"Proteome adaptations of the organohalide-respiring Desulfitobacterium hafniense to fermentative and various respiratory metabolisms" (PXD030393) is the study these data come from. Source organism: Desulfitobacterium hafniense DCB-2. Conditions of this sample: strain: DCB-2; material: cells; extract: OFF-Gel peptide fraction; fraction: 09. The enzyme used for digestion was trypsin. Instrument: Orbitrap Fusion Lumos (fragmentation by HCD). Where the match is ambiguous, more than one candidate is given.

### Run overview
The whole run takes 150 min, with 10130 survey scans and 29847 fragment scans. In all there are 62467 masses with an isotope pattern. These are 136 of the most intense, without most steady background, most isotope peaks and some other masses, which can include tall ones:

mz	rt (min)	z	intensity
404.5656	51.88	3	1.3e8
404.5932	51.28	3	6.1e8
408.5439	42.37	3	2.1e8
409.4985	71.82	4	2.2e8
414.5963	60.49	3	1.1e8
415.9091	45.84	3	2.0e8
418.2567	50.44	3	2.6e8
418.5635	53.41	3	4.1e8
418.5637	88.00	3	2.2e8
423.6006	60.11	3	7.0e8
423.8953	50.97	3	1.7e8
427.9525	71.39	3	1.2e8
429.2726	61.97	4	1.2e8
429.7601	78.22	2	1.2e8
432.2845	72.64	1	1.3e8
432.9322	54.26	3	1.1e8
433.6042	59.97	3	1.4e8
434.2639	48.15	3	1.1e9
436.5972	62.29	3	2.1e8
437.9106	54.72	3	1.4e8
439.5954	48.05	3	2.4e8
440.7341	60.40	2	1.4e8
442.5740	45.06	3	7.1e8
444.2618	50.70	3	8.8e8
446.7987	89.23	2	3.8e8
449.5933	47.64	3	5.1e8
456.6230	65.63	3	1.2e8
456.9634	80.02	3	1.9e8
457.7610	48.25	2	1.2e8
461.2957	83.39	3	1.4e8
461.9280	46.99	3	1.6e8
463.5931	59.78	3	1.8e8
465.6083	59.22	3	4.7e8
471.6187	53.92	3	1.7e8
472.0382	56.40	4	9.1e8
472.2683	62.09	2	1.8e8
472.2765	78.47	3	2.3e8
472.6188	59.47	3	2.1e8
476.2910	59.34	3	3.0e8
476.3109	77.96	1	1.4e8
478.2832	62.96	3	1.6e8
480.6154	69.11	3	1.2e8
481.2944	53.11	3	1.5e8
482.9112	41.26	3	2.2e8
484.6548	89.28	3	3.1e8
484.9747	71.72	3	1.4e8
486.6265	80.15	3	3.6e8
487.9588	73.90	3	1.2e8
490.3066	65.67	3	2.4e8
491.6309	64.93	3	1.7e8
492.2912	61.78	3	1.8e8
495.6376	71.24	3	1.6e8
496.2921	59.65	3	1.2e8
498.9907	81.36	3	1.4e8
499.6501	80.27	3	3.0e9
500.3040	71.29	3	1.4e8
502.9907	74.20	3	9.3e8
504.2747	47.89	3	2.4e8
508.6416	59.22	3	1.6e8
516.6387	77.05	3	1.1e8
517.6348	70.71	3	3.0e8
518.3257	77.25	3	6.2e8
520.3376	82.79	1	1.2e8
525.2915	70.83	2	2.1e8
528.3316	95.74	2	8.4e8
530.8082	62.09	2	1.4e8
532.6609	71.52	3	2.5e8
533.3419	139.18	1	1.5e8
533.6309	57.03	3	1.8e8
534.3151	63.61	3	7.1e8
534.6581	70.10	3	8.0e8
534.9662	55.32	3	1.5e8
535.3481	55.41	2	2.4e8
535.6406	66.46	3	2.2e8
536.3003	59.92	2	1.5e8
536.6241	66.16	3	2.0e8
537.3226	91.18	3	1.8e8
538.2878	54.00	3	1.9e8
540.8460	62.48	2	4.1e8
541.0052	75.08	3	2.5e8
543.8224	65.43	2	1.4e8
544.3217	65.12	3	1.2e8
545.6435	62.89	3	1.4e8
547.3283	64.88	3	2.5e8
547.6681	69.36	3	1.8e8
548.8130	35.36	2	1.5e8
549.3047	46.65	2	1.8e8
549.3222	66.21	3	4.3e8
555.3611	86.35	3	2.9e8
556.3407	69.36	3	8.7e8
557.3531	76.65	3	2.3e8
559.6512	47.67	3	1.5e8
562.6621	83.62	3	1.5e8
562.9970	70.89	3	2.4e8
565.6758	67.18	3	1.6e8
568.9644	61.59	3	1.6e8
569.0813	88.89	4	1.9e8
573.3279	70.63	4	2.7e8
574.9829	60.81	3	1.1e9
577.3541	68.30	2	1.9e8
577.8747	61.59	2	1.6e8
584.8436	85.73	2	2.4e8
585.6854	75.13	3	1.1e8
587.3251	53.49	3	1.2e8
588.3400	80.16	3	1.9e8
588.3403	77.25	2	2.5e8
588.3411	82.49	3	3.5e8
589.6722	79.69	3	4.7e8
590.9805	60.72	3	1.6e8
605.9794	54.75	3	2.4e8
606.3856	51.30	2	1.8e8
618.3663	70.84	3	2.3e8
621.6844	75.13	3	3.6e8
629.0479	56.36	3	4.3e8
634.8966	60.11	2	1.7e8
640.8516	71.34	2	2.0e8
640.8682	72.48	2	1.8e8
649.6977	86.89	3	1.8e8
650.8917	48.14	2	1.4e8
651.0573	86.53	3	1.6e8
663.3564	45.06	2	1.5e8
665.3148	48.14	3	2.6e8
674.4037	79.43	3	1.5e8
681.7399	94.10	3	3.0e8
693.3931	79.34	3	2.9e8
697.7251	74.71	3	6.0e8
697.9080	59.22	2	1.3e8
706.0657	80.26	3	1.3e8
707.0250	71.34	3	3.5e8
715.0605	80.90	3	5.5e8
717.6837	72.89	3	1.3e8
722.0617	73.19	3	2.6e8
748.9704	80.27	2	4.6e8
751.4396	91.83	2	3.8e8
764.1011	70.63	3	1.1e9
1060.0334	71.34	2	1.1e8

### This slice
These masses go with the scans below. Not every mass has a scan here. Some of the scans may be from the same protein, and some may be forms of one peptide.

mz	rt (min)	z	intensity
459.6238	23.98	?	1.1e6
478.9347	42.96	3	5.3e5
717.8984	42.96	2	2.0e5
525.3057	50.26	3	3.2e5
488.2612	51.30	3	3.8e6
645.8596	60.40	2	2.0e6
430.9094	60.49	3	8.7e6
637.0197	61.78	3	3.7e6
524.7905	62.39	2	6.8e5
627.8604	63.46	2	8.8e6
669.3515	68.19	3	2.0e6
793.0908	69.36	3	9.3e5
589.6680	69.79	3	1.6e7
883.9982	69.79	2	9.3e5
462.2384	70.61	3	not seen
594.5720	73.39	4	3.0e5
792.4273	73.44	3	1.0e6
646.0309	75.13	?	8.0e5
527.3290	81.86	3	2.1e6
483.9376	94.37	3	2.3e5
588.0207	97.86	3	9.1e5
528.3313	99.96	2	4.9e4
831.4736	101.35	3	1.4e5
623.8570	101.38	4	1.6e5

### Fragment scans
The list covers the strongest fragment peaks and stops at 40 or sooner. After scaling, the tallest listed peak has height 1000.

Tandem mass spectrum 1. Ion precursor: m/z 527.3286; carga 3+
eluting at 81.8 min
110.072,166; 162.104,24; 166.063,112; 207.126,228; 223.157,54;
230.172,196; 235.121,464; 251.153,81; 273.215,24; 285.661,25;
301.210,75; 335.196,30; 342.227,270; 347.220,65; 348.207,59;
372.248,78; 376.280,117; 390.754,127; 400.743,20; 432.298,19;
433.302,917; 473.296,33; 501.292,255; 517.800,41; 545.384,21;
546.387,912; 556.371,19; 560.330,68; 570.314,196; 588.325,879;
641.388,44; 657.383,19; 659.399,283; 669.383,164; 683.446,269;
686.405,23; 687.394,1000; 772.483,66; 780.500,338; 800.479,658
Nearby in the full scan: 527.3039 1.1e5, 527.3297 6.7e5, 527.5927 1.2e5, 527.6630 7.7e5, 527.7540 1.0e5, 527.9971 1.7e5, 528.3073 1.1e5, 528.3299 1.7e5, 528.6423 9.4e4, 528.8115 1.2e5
Peak identities: imm H at 110.07, int(PH-CO) at 207.13, int(HL-CO) at 223.16, tag ion at 230.17, int(PH) at 235.12, int(HL) at 251.15, a_1+ at 273.22, b_1+ at 301.21, y_4++ at 342.23, int(LPH) at 348.21, b_2+ at 372.25, y_1+ at 376.28, y_5++ at 390.75, y_2+ at 433.30, a_3+ at 473.30, b_3+ at 501.29, b_8++ at 517.80, y_3+ at 546.39, a_4+ at 560.33, b_4-H2O+ at 570.31, b_4+ at 588.33, a_5+ at 659.40, b_5-H2O+ at 669.38, y_4+ at 683.45, b_5+ at 687.39, a_6+ at 772.48, y_5+ at 780.50, b_6+ at 800.48
Best candidate: [TMT6plex]-AAESVLPHLGK[TMT6plex]
Reliability: firm
Lower-ranked matches: none
From: GAF modulated sigma54 specific transcriptional regulator, Fis family (Dhaf_0515, B8FUT6)

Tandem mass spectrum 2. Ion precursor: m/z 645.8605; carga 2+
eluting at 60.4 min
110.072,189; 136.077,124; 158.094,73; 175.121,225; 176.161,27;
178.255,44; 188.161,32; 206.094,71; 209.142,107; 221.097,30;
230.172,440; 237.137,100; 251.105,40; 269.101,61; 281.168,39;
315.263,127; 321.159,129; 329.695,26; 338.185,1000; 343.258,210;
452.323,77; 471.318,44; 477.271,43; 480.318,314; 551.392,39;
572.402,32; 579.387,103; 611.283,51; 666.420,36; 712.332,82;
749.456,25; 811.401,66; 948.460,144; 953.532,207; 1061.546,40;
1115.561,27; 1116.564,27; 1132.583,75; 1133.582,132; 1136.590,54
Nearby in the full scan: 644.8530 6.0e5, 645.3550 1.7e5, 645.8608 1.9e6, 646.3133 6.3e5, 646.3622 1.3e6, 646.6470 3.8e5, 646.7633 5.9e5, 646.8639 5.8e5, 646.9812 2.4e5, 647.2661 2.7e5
Peak identities: imm H at 110.07, imm Y at 136.08, y_1-NH3+ at 158.09, y_1+ at 175.12, int(HV-CO) at 209.14, tag ion at 230.17, int(HV) at 237.14, a_1+ at 315.26, y_2-NH3+ at 321.16, y_2+ at 338.19, b_1+ at 343.26, a_2+ at 452.32, b_7++ at 477.27, b_2+ at 480.32, a_3+ at 551.39, b_3+ at 579.39, b_4+ at 666.42, y_6+ at 712.33, b_5-H2O+ at 749.46, y_7+ at 811.40, y_8+ at 948.46, b_7+ at 953.53
Best candidate: [TMT6plex]-LHVSTADYR
Reliability: firm
Lower-ranked matches: none
From: Flagellar assembly protein FliH (Dhaf_4148, B8FTR4)

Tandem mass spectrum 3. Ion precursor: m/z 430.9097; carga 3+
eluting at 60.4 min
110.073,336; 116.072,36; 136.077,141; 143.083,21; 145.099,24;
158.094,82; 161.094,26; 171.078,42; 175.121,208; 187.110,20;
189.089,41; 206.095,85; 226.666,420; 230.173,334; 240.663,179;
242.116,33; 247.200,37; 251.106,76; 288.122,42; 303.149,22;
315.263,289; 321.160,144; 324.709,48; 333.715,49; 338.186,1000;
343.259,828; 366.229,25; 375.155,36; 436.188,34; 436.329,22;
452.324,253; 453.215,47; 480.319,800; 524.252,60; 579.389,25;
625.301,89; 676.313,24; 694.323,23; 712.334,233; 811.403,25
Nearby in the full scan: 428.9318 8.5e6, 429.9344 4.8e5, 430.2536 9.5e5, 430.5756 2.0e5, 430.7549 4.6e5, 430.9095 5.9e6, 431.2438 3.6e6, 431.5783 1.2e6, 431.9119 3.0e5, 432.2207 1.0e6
Same neutral mass as scan 2, at another charge and at about the same time. Recurring here: that scan's b_1+, b_2+, b_3+, y_1+, y_2+, y_6+ and y_7+.
Peak identities: imm H at 110.07, imm Y at 136.08, y_1-NH3+ at 158.09, int(ST-CO) at 161.09, int(ST-H2O) at 171.08, y_1+ at 175.12, int(VS) at 187.11, int(ST) at 189.09, tag ion at 230.17, b_2++ at 240.66, int(TAD) at 288.12, a_1+ at 315.26, y_2-NH3+ at 321.16, b_4-H2O++ at 324.71, b_4++ at 333.72, y_2+ at 338.19, b_1+ at 343.26, int(STAD) at 375.16, y_3-NH3+ at 436.19, a_2+ at 452.32, y_3+ at 453.22, b_2+ at 480.32, y_4+ at 524.25, b_3+ at 579.39, y_5+ at 625.30, y_6-H2O+ at 694.32, y_6+ at 712.33, y_7+ at 811.40
Best candidate: [TMT6plex]-LHVSTADYR
Reliability: firm
Lower-ranked matches: none
From: Flagellar assembly protein FliH (Dhaf_4148, B8FTR4)

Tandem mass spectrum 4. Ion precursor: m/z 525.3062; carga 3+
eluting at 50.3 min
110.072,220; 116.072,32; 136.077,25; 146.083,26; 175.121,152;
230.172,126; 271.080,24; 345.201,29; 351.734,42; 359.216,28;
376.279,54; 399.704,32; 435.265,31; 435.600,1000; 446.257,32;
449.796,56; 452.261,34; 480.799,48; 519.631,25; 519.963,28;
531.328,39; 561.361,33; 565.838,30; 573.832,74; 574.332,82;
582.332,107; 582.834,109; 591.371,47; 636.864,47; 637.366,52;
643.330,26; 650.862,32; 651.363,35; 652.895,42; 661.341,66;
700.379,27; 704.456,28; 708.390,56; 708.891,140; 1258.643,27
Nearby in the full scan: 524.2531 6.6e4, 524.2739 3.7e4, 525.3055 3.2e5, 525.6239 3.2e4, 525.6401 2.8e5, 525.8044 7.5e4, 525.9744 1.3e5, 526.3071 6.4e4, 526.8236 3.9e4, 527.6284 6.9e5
Peak identities: imm H at 110.07, y_1+ at 175.12, tag ion at 230.17, b_1+ at 359.22, precursor-NH3+++ at 519.63, precursor-NH3+++ iso1 at 519.96, b_6++ at 582.33, b_6++ iso1 at 582.83, b_7++ at 650.86, b_7++ iso1 at 651.36
Best candidate: [TMT6plex]-EK[TMT6plex]GFENHVR
Reliability: firm
Lower-ranked matches: none
From: PEP-utilising protein mobile region (Dhaf_4241, B8FUH8)

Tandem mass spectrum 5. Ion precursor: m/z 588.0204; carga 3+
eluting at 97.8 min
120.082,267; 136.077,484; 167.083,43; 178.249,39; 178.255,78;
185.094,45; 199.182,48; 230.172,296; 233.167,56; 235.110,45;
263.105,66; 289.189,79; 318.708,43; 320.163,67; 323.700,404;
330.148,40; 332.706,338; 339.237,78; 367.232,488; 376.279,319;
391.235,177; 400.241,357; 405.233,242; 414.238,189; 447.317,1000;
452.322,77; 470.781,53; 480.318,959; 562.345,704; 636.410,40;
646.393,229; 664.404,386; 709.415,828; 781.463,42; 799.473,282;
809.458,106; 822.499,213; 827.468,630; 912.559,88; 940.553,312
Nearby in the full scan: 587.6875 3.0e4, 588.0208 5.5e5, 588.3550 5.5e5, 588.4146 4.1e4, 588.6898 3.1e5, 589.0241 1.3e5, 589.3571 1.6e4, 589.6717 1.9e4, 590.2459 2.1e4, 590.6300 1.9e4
Peak identities: imm F at 120.08, imm Y at 136.08, int(PS-H2O) at 167.08, int(PS) at 185.09, tag ion at 230.17, int(FD-CO) at 235.11, int(FD) at 263.11, b_3++ at 289.19, b_4-H2O++ at 323.70, b_4++ at 332.71, a_1+ at 339.24, b_1+ at 367.23, y_1+ at 376.28, b_5-H2O++ at 405.23, b_5++ at 414.24, y_2+ at 447.32, a_2+ at 452.32, b_6++ at 470.78, b_2+ at 480.32, y_3+ at 562.35, a_4+ at 636.41, b_4-H2O+ at 646.39, b_4+ at 664.40, y_4+ at 709.42, a_5+ at 799.47, b_5-H2O+ at 809.46, y_5+ at 822.50, b_5+ at 827.47, a_6+ at 912.56, b_6+ at 940.55
Best candidate: [TMT6plex]-HLPSYLIFDAK[TMT6plex]
Reliability: firm
Lower-ranked matches: none
From: Succinate dehydrogenase (Dhaf_0773, B8FWV1)

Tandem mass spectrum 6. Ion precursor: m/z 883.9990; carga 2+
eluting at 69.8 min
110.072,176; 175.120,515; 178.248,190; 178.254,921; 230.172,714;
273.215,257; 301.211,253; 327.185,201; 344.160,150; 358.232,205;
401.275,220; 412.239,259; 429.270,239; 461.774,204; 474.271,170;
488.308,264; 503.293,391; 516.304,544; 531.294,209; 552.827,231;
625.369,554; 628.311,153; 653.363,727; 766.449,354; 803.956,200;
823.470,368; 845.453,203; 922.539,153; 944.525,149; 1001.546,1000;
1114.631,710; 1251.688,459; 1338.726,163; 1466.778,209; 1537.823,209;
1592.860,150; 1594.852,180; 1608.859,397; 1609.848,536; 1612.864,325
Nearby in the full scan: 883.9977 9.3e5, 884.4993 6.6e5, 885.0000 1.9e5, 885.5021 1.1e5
Peak identities: imm H at 110.07, y_1+ at 175.12, tag ion at 230.17, a_1+ at 273.22, b_1+ at 301.21, y_3-NH3+ at 344.16, b_2+ at 358.23, a_3+ at 401.28, b_3+ at 429.27, b_8++ at 461.77, y_4+ at 474.27, a_4+ at 488.31, b_9-H2O++ at 503.29, b_4+ at 516.30, y_5+ at 531.29, b_10-H2O++ at 552.83, a_5+ at 625.37, y_6-NH3+ at 628.31, b_5+ at 653.36, b_6+ at 766.45, b_7+ at 823.47, y_8+ at 845.45, b_8+ at 922.54, y_9+ at 944.53, y_10+ at 1001.55, y_11+ at 1114.63, y_12+ at 1251.69, y_13+ at 1338.73, y_15+ at 1466.78, b_15+ at 1592.86
Best candidate: [TMT6plex]-AGASHIGVTVNGLGER
Reliability: firm
Lower-ranked matches: none
From: Homocitrate synthase (Dhaf_1522, B8FP49)

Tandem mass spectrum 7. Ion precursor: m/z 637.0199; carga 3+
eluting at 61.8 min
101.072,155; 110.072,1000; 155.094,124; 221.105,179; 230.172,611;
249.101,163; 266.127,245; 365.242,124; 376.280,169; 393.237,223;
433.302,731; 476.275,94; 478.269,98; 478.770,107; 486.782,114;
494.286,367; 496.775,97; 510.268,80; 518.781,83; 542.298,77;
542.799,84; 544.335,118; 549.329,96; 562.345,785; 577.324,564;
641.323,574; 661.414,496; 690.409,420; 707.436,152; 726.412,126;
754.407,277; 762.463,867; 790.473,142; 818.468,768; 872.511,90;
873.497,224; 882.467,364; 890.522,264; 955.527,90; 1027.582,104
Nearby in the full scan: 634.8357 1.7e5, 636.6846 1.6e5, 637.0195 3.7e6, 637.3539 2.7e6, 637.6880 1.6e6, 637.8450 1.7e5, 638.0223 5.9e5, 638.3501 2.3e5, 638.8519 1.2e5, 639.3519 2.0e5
Peak identities: imm Q at 101.07, imm H at 110.07, tag ion at 230.17, int(QH) at 266.13, a_1+ at 365.24, y_1+ at 376.28, b_1+ at 393.24, y_2+ at 433.30, b_2-H2O+ at 476.28, b_2+ at 494.29, b_6++ at 510.27, y_3-H2O+ at 544.34, y_3+ at 562.35, b_3-CH4SO+ at 577.32, b_3+ at 641.32, y_4+ at 661.41, b_4-CH4SO+ at 690.41, a_4+ at 726.41, b_4+ at 754.41, y_5+ at 762.46, b_5-CH4SO+ at 818.47, y_6-H2O+ at 872.51, y_6-NH3+ at 873.50, b_5+ at 882.47, y_6+ at 890.52, b_6-CH4SO+ at 955.53, y_7+ at 1027.58
Best candidate: [TMT6plex]-YTM[Oxidation]IQHQTVEGK[TMT6plex]
Reliability: firm
Lower-ranked matches: none
From: Uncharacterized protein (Dhaf_1436, B8FNW5)

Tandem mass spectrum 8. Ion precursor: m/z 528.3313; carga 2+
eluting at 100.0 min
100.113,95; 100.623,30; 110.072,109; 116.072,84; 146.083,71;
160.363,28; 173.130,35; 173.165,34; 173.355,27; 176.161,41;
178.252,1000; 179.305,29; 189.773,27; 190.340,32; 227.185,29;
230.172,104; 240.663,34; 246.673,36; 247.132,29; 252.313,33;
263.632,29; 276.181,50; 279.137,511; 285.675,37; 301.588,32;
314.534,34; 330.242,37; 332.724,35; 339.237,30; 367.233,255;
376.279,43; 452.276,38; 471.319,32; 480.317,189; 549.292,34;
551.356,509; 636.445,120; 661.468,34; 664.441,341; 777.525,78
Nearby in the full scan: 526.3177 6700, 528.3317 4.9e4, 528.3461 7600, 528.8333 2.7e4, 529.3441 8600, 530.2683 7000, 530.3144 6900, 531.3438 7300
Peak identities: imm H at 110.07, tag ion at 230.17, y_2+ at 279.14, b_4++ at 332.72, a_1+ at 339.24, b_1+ at 367.23, b_2+ at 480.32, b_3+ at 551.36, a_4+ at 636.45, b_4+ at 664.44, b_5+ at 777.53
Best candidate: [TMT6plex]-HIALLPY
Reliability: good
Lower-ranked matches: none
From: Small ribosomal subunit protein bS18 (rpsR, Q24MB9)

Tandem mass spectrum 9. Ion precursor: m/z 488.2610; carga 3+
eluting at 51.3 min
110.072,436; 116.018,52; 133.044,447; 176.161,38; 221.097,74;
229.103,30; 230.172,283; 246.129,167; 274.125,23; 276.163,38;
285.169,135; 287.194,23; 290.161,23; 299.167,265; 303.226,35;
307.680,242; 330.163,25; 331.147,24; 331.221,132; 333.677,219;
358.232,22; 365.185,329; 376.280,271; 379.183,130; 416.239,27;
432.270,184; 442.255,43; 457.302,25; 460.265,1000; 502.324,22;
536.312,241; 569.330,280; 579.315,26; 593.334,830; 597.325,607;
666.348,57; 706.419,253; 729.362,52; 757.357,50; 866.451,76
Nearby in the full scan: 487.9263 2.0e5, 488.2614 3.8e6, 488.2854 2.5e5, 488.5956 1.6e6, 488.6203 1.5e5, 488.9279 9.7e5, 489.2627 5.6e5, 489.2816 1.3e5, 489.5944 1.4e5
Peak identities: imm H at 110.07, imm C(cam) at 133.04, tag ion at 230.17, int(C[Carbamidomethyl]L-CO) at 246.13, int(C[Carbamidomethyl]L) at 274.13, b_3-H2O++ at 290.16, b_3++ at 299.17, a_1+ at 303.23, int(C[Carbamidomethyl]LG) at 331.15, b_1+ at 331.22, y_1+ at 376.28, b_4++ at 379.18, a_2+ at 432.27, b_2-H2O+ at 442.26, b_2+ at 460.27, y_2+ at 536.31, a_3+ at 569.33, b_3-H2O+ at 579.32, y_3+ at 593.33, b_3+ at 597.33, y_4+ at 706.42, a_4+ at 729.36, b_4+ at 757.36, y_5+ at 866.45
Best candidate: [TMT6plex]-TEHC[Carbamidomethyl]LGC[Carbamidomethyl]K[TMT6plex]
Reliability: firm
Lower-ranked matches: none
From: 4Fe-4S ferredoxin iron-sulfur binding domain protein (Dhaf_0881, B8FX58)

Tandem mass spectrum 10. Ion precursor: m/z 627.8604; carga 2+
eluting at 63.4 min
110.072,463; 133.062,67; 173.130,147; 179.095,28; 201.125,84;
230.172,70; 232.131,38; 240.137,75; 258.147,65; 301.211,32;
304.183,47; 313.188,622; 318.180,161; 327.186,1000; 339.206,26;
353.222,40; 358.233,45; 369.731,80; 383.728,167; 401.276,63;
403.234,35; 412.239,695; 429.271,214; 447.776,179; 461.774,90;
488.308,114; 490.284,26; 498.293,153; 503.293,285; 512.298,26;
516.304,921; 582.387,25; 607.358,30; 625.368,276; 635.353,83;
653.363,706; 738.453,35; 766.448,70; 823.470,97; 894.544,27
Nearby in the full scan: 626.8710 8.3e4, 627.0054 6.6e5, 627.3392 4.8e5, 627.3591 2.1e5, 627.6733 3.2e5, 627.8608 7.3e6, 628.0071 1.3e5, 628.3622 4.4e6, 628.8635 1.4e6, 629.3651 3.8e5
Relative to scan 6, this peptide measures about 512.28 Da lighter. Recurring here: that scan's b_1+, b_2+, b_3+, b_4+, b_5+, b_6+, b_7+ and b_8++.
Peak identities: imm H at 110.07, y_1+ at 133.06, int(VT-CO) at 173.13, int(VT) at 201.13, tag ion at 230.17, y_2+ at 232.13, int(GVT-H2O) at 240.14, int(GVT) at 258.15, b_1+ at 301.21, b_5-H2O++ at 318.18, b_5++ at 327.19, b_2+ at 358.23, b_6++ at 383.73, a_3+ at 401.28, b_7-H2O++ at 403.23, b_7++ at 412.24, b_3+ at 429.27, b_8++ at 461.77, a_4+ at 488.31, b_4-H2O+ at 498.29, b_9-H2O++ at 503.29, b_9++ at 512.30, b_4+ at 516.30, a_5+ at 625.37, b_5-H2O+ at 635.35, b_5+ at 653.36, a_6+ at 738.45, b_6+ at 766.45, b_7+ at 823.47
Best candidate: [TMT6plex]-AGASHIGVTVN
Reliability: firm
Lower-ranked matches: none
From: Homocitrate synthase (Dhaf_1522, B8FP49)

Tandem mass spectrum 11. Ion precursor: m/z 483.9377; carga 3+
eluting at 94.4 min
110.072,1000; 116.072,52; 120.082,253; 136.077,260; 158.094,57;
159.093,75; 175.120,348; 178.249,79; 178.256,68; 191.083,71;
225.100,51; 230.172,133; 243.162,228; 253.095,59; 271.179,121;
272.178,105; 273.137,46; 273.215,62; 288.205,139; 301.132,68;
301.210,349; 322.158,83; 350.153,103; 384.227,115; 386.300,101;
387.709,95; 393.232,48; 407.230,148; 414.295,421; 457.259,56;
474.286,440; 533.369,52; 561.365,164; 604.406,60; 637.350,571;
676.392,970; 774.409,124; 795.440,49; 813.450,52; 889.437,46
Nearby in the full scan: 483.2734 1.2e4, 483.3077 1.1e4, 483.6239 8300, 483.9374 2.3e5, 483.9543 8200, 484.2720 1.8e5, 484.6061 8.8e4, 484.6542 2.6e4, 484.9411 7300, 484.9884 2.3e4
Peak identities: imm H at 110.07, imm F at 120.08, imm Y at 136.08, y_1-NH3+ at 158.09, imm W at 159.09, y_1+ at 175.12, int(DH-CO) at 225.10, tag ion at 230.17, int(DH) at 253.10, y_2-NH3+ at 271.18, int(HY-CO) at 273.14, a_1+ at 273.22, y_2+ at 288.21, int(HY) at 301.13, b_1+ at 301.21, int(YW-CO) at 322.16, int(YW) at 350.15, a_2+ at 386.30, y_5++ at 387.71, b_5++ at 407.23, b_2+ at 414.30, y_3-NH3+ at 457.26, y_3+ at 474.29, a_3+ at 533.37, b_3+ at 561.37, y_4+ at 637.35, b_4+ at 676.39, y_5+ at 774.41, b_5-H2O+ at 795.44, b_5+ at 813.45, y_6+ at 889.44
Best candidate: [TMT6plex]-ALFDHYWIR
Reliability: firm
Lower-ranked matches: none
From: TIGR02678 family protein (Dhaf_2034, B8FRF6)

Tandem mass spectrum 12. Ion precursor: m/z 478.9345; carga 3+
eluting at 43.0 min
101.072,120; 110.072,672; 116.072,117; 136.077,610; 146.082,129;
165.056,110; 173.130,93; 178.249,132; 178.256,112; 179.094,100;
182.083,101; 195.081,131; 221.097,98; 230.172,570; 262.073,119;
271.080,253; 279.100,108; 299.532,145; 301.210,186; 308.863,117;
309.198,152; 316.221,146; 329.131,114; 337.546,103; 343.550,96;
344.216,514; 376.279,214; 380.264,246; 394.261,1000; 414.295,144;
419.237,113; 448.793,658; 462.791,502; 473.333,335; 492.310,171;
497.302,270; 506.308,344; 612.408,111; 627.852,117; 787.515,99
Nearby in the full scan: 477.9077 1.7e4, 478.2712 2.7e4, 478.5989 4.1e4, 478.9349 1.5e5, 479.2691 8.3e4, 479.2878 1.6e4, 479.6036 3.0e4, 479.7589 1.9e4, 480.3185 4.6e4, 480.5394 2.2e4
Peak identities: imm Q at 101.07, imm H at 110.07, imm Y at 136.08, y_1+ at 182.08, tag ion at 230.17, y_2-NH3+ at 279.10, b_3++ at 394.26, b_4++ at 462.79, b_5-H2O++ at 497.30, b_5++ at 506.31, b_3+ at 787.52
Best candidate: [TMT6plex]-K[TMT6plex]AEHSQNY
Reliability: good
Lower-ranked matches: none
From: PEP-utilising protein mobile region (Dhaf_4241, B8FUH8)

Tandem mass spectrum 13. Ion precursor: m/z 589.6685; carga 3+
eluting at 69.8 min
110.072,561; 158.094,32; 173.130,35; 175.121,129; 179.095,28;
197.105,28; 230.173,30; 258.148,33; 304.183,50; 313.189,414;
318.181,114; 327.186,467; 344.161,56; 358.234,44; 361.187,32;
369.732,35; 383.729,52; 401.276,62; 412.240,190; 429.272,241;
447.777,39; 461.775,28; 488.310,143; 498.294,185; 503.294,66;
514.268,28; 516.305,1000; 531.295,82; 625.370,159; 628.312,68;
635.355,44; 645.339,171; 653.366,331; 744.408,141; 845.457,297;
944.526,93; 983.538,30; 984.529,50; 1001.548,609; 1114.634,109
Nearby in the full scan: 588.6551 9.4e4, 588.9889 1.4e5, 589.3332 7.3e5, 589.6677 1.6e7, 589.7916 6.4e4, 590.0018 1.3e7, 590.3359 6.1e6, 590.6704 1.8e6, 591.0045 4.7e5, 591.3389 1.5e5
Same neutral mass as scan 6, at another charge and at about the same time. Shared peaks include that scan's b_5+, b_8++, y_1+, y_5+, y_8+, y_9+, y_10+ and y_11+.
Peak identities: imm H at 110.07, y_1-NH3+ at 158.09, y_1+ at 175.12, tag ion at 230.17, int(GVT) at 258.15, b_5-H2O++ at 318.18, b_5++ at 327.19, y_3-NH3+ at 344.16, b_2+ at 358.23, y_3+ at 361.19, b_6++ at 383.73, a_3+ at 401.28, b_7++ at 412.24, b_3+ at 429.27, b_8++ at 461.78, a_4+ at 488.31, b_4-H2O+ at 498.29, b_9-H2O++ at 503.29, y_5-NH3+ at 514.27, b_4+ at 516.31, y_5+ at 531.30, a_5+ at 625.37, y_6-NH3+ at 628.31, b_5-H2O+ at 635.36, y_6+ at 645.34, b_5+ at 653.37, y_7+ at 744.41, y_8+ at 845.46, y_9+ at 944.53, y_10-H2O+ at 983.54, y_10-NH3+ at 984.53, y_10+ at 1001.55, y_11+ at 1114.63
Best candidate: [TMT6plex]-AGASHIGVTVNGLGER
Reliability: firm
Lower-ranked matches: none
From: Homocitrate synthase (Dhaf_1522, B8FP49)

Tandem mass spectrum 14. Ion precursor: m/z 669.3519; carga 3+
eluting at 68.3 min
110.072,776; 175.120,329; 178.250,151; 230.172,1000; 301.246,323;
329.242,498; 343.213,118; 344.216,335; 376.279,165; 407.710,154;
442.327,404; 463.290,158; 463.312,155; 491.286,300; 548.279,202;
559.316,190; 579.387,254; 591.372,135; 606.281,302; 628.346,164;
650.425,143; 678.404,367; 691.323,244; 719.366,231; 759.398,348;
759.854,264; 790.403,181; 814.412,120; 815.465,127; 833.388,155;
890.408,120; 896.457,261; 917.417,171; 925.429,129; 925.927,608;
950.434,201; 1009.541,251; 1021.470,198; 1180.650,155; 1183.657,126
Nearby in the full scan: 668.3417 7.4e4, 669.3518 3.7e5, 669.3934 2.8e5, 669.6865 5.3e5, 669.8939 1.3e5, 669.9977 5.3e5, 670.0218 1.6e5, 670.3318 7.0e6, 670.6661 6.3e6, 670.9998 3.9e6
Peak identities: imm H at 110.07, tag ion at 230.17, y_1+ at 376.28, y_2+ at 463.31, y_3+ at 591.37, b_3+ at 606.28, y_4+ at 678.40, b_4+ at 719.37, b_5+ at 790.40, y_5+ at 815.47, b_6+ at 950.43, b_7+ at 1021.47
Best candidate: [TMT6plex]-SC[Carbamidomethyl]ELAC[Carbamidomethyl]AVAHSQSK[TMT6plex]
Reliability: firm
Lower-ranked matches: none
From: 4Fe-4S ferredoxin iron-sulfur binding domain protein (Dhaf_0881, B8FX58)

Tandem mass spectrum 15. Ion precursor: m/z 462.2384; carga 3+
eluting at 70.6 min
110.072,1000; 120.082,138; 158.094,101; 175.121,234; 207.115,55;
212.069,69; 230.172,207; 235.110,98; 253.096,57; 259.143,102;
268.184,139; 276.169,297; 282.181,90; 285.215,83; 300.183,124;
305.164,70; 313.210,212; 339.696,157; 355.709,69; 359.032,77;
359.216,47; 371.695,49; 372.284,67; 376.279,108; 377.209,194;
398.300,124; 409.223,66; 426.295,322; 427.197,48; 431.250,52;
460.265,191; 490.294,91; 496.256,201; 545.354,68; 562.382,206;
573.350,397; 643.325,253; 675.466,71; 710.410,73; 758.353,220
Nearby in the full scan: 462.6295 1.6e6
Peak identities: imm H at 110.07, imm F at 120.08, y_1-NH3+ at 158.09, y_1+ at 175.12, int(FS-CO) at 207.12, tag ion at 230.17, int(FS) at 235.11, int(HD) at 253.10, y_2-NH3+ at 305.16, b_4++ at 371.70, b_1+ at 377.21, y_3+ at 409.22, b_2-CH4SO+ at 426.30, b_2+ at 490.29, y_4+ at 496.26, y_5+ at 643.33, y_6+ at 758.35
Best candidate: [TMT6plex]-M[Oxidation]IHDFSSFR
Reliability: firm
Lower-ranked matches: none
From: GAF modulated sigma54 specific transcriptional regulator, Fis family (Dhaf_0515, B8FUT6)
Probable second peptide in the scan: [TMT6plex]-ETLHIVSK[TMT6plex] [z=3] - y_1+ at 376.28, b_2+ at 460.27, y_3+ at 562.38, b_3+ at 573.35, y_4+ at 675.47, b_4+ at 710.41

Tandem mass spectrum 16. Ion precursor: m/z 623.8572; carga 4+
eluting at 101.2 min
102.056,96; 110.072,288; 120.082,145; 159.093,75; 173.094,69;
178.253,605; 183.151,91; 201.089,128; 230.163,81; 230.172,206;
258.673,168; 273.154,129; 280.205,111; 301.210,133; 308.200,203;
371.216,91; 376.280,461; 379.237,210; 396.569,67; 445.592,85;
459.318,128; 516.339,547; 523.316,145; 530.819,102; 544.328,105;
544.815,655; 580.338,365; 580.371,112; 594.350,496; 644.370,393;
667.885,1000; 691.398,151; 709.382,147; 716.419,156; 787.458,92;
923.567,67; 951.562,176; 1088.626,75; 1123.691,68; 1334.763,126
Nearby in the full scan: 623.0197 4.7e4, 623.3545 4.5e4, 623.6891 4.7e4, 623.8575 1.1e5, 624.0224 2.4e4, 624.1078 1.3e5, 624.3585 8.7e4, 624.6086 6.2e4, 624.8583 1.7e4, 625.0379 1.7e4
Peak identities: imm E at 102.06, imm H at 110.07, imm F at 120.08, int(AE-CO) at 173.09, int(AE) at 201.09, tag ion at 230.17, b_1+ at 301.21, int(PPL) at 308.20, y_1+ at 376.28, int(PPIA) at 379.24, y_2-CH4SO+ at 459.32, y_3-CH4SO+ at 516.34, y_2+ at 523.32, int(PPLHV) at 544.33, b_8++ at 544.82, y_3+ at 580.34, b_4-CH4SO+ at 580.37, b_9++ at 594.35, b_4+ at 644.37, b_10++ at 667.89, int(PPLHVF) at 691.40, y_4+ at 709.38, b_11++ at 716.42, y_6-CH4SO+ at 787.46, a_7+ at 923.57, b_7+ at 951.56, b_8+ at 1088.63, b_9-CH4SO+ at 1123.69, b_10+ at 1334.76
Best candidate: [TMT6plex]-APM[Oxidation]VPPLHVFPPIAAEGM[Oxidation]K[TMT6plex]
Reliability: firm
Lower-ranked matches: none
From: PEP-utilising protein mobile region (Dhaf_4241, B8FUH8)

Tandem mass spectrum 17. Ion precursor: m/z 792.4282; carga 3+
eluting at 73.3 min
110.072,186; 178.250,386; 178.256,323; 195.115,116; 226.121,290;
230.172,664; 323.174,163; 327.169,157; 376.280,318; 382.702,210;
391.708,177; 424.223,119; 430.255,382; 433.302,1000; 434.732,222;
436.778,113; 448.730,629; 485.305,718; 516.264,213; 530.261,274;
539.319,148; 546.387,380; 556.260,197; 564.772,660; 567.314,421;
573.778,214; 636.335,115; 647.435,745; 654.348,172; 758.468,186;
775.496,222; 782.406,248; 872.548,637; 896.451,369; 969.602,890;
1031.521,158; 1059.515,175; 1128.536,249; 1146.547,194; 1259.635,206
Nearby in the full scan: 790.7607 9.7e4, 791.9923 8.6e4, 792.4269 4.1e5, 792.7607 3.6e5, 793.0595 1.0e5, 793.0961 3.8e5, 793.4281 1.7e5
Peak identities: imm H at 110.07, int(PP) at 195.12, int(PQ) at 226.12, tag ion at 230.17, int(PPQ) at 323.17, int(PQT) at 327.17, y_1+ at 376.28, b_5-H2O++ at 382.70, b_5++ at 391.71, int(PPQT) at 424.22, b_2+ at 430.26, y_2+ at 433.30, y_6++ at 436.78, b_6++ at 448.73, y_7++ at 485.31, b_7++ at 530.26, a_3+ at 539.32, y_3+ at 546.39, b_8-H2O++ at 564.77, b_3+ at 567.31, b_8++ at 573.78, b_4-H2O+ at 636.34, y_4+ at 647.44, b_4+ at 654.35, y_5-NH3+ at 758.47, y_5+ at 775.50, b_5+ at 782.41, y_6+ at 872.55, b_6+ at 896.45, y_7+ at 969.60, a_7+ at 1031.52, b_7+ at 1059.52, b_8-H2O+ at 1128.54, b_8+ at 1146.55, b_9+ at 1259.64
Best candidate: [TMT6plex]-AEHSQNYSLM[Oxidation]PPQTIGK[TMT6plex]
Reliability: firm
Lower-ranked matches: none
From: PEP-utilising protein mobile region (Dhaf_4241, B8FUH8)

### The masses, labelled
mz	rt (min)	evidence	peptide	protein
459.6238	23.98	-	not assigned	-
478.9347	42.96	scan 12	[TMT6plex]-K[TMT6plex]AEHSQNY	PEP-utilising protein mobile region (B8FUH8)
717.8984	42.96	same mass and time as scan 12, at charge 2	[TMT6plex]-K[TMT6plex]AEHSQNY	PEP-utilising protein mobile region (B8FUH8)
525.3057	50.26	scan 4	[TMT6plex]-EK[TMT6plex]GFENHVR	PEP-utilising protein mobile region (B8FUH8)
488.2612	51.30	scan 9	[TMT6plex]-TEHC[Carbamidomethyl]LGC[Carbamidomethyl]K[TMT6plex]	4Fe-4S ferredoxin iron-sulfur binding domain protein (B8FX58)
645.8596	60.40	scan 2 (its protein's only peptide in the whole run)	[TMT6plex]-LHVSTADYR	Flagellar assembly protein FliH (B8FTR4) (rests on one peptide)
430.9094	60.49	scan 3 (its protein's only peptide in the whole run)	[TMT6plex]-LHVSTADYR	Flagellar assembly protein FliH (B8FTR4) (rests on one peptide)
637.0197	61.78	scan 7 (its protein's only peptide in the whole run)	[TMT6plex]-YTM[Oxidation]IQHQTVEGK[TMT6plex]	Uncharacterized protein (B8FNW5) (rests on one peptide)
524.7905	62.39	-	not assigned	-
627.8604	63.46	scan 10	[TMT6plex]-AGASHIGVTVN	Homocitrate synthase (B8FP49)
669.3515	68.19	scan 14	[TMT6plex]-SC[Carbamidomethyl]ELAC[Carbamidomethyl]AVAHSQSK[TMT6plex]	4Fe-4S ferredoxin iron-sulfur binding domain protein (B8FX58)
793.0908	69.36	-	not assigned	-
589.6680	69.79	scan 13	[TMT6plex]-AGASHIGVTVNGLGER	Homocitrate synthase (B8FP49)
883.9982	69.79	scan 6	[TMT6plex]-AGASHIGVTVNGLGER	Homocitrate synthase (B8FP49)
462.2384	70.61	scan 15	[TMT6plex]-M[Oxidation]IHDFSSFR	GAF modulated sigma54 specific transcriptional regulator, Fis family (B8FUT6)
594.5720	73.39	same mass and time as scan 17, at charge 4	[TMT6plex]-AEHSQNYSLM[Oxidation]PPQTIGK[TMT6plex]	PEP-utilising protein mobile region (B8FUH8)
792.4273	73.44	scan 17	[TMT6plex]-AEHSQNYSLM[Oxidation]PPQTIGK[TMT6plex]	PEP-utilising protein mobile region (B8FUH8)
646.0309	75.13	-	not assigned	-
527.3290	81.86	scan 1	[TMT6plex]-AAESVLPHLGK[TMT6plex]	GAF modulated sigma54 specific transcriptional regulator, Fis family (B8FUT6)
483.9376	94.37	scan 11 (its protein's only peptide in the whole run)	[TMT6plex]-ALFDHYWIR	TIGR02678 family protein (B8FRF6) (rests on one peptide)
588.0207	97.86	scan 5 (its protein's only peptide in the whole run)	[TMT6plex]-HLPSYLIFDAK[TMT6plex]	Succinate dehydrogenase (B8FWV1) (rests on one peptide)
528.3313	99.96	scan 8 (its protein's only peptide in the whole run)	[TMT6plex]-HIALLPY	rpsR (rests on one peptide)
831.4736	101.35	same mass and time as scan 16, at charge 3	[TMT6plex]-APM[Oxidation]VPPLHVFPPIAAEGM[Oxidation]K[TMT6plex]	PEP-utilising protein mobile region (B8FUH8)
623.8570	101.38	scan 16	[TMT6plex]-APM[Oxidation]VPPLHVFPPIAAEGM[Oxidation]K[TMT6plex]	PEP-utilising protein mobile region (B8FUH8)

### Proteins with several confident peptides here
- Scans 1 and 15: 2 peptides of GAF modulated sigma54 specific transcriptional regulator, Fis family (Dhaf_0515, B8FUT6). These scans cover residues 63-73 and 357-365 of its 623 residues.
- Scans 4, 12, 16 and 17: 4 peptides of PEP-utilising protein mobile region (Dhaf_4241, B8FUH8). These scans cover residues 104-112 and 396-432 of its 560 residues.
- Scans 6, 10 and 13: 2 peptides of Homocitrate synthase (Dhaf_1522, B8FP49). These scans cover residues 213-228 of its 387 residues.
- Scans 9 and 14: 2 peptides of 4Fe-4S ferredoxin iron-sulfur binding domain protein (Dhaf_0881, B8FX58). These scans cover residues 8-29 of its 166 residues.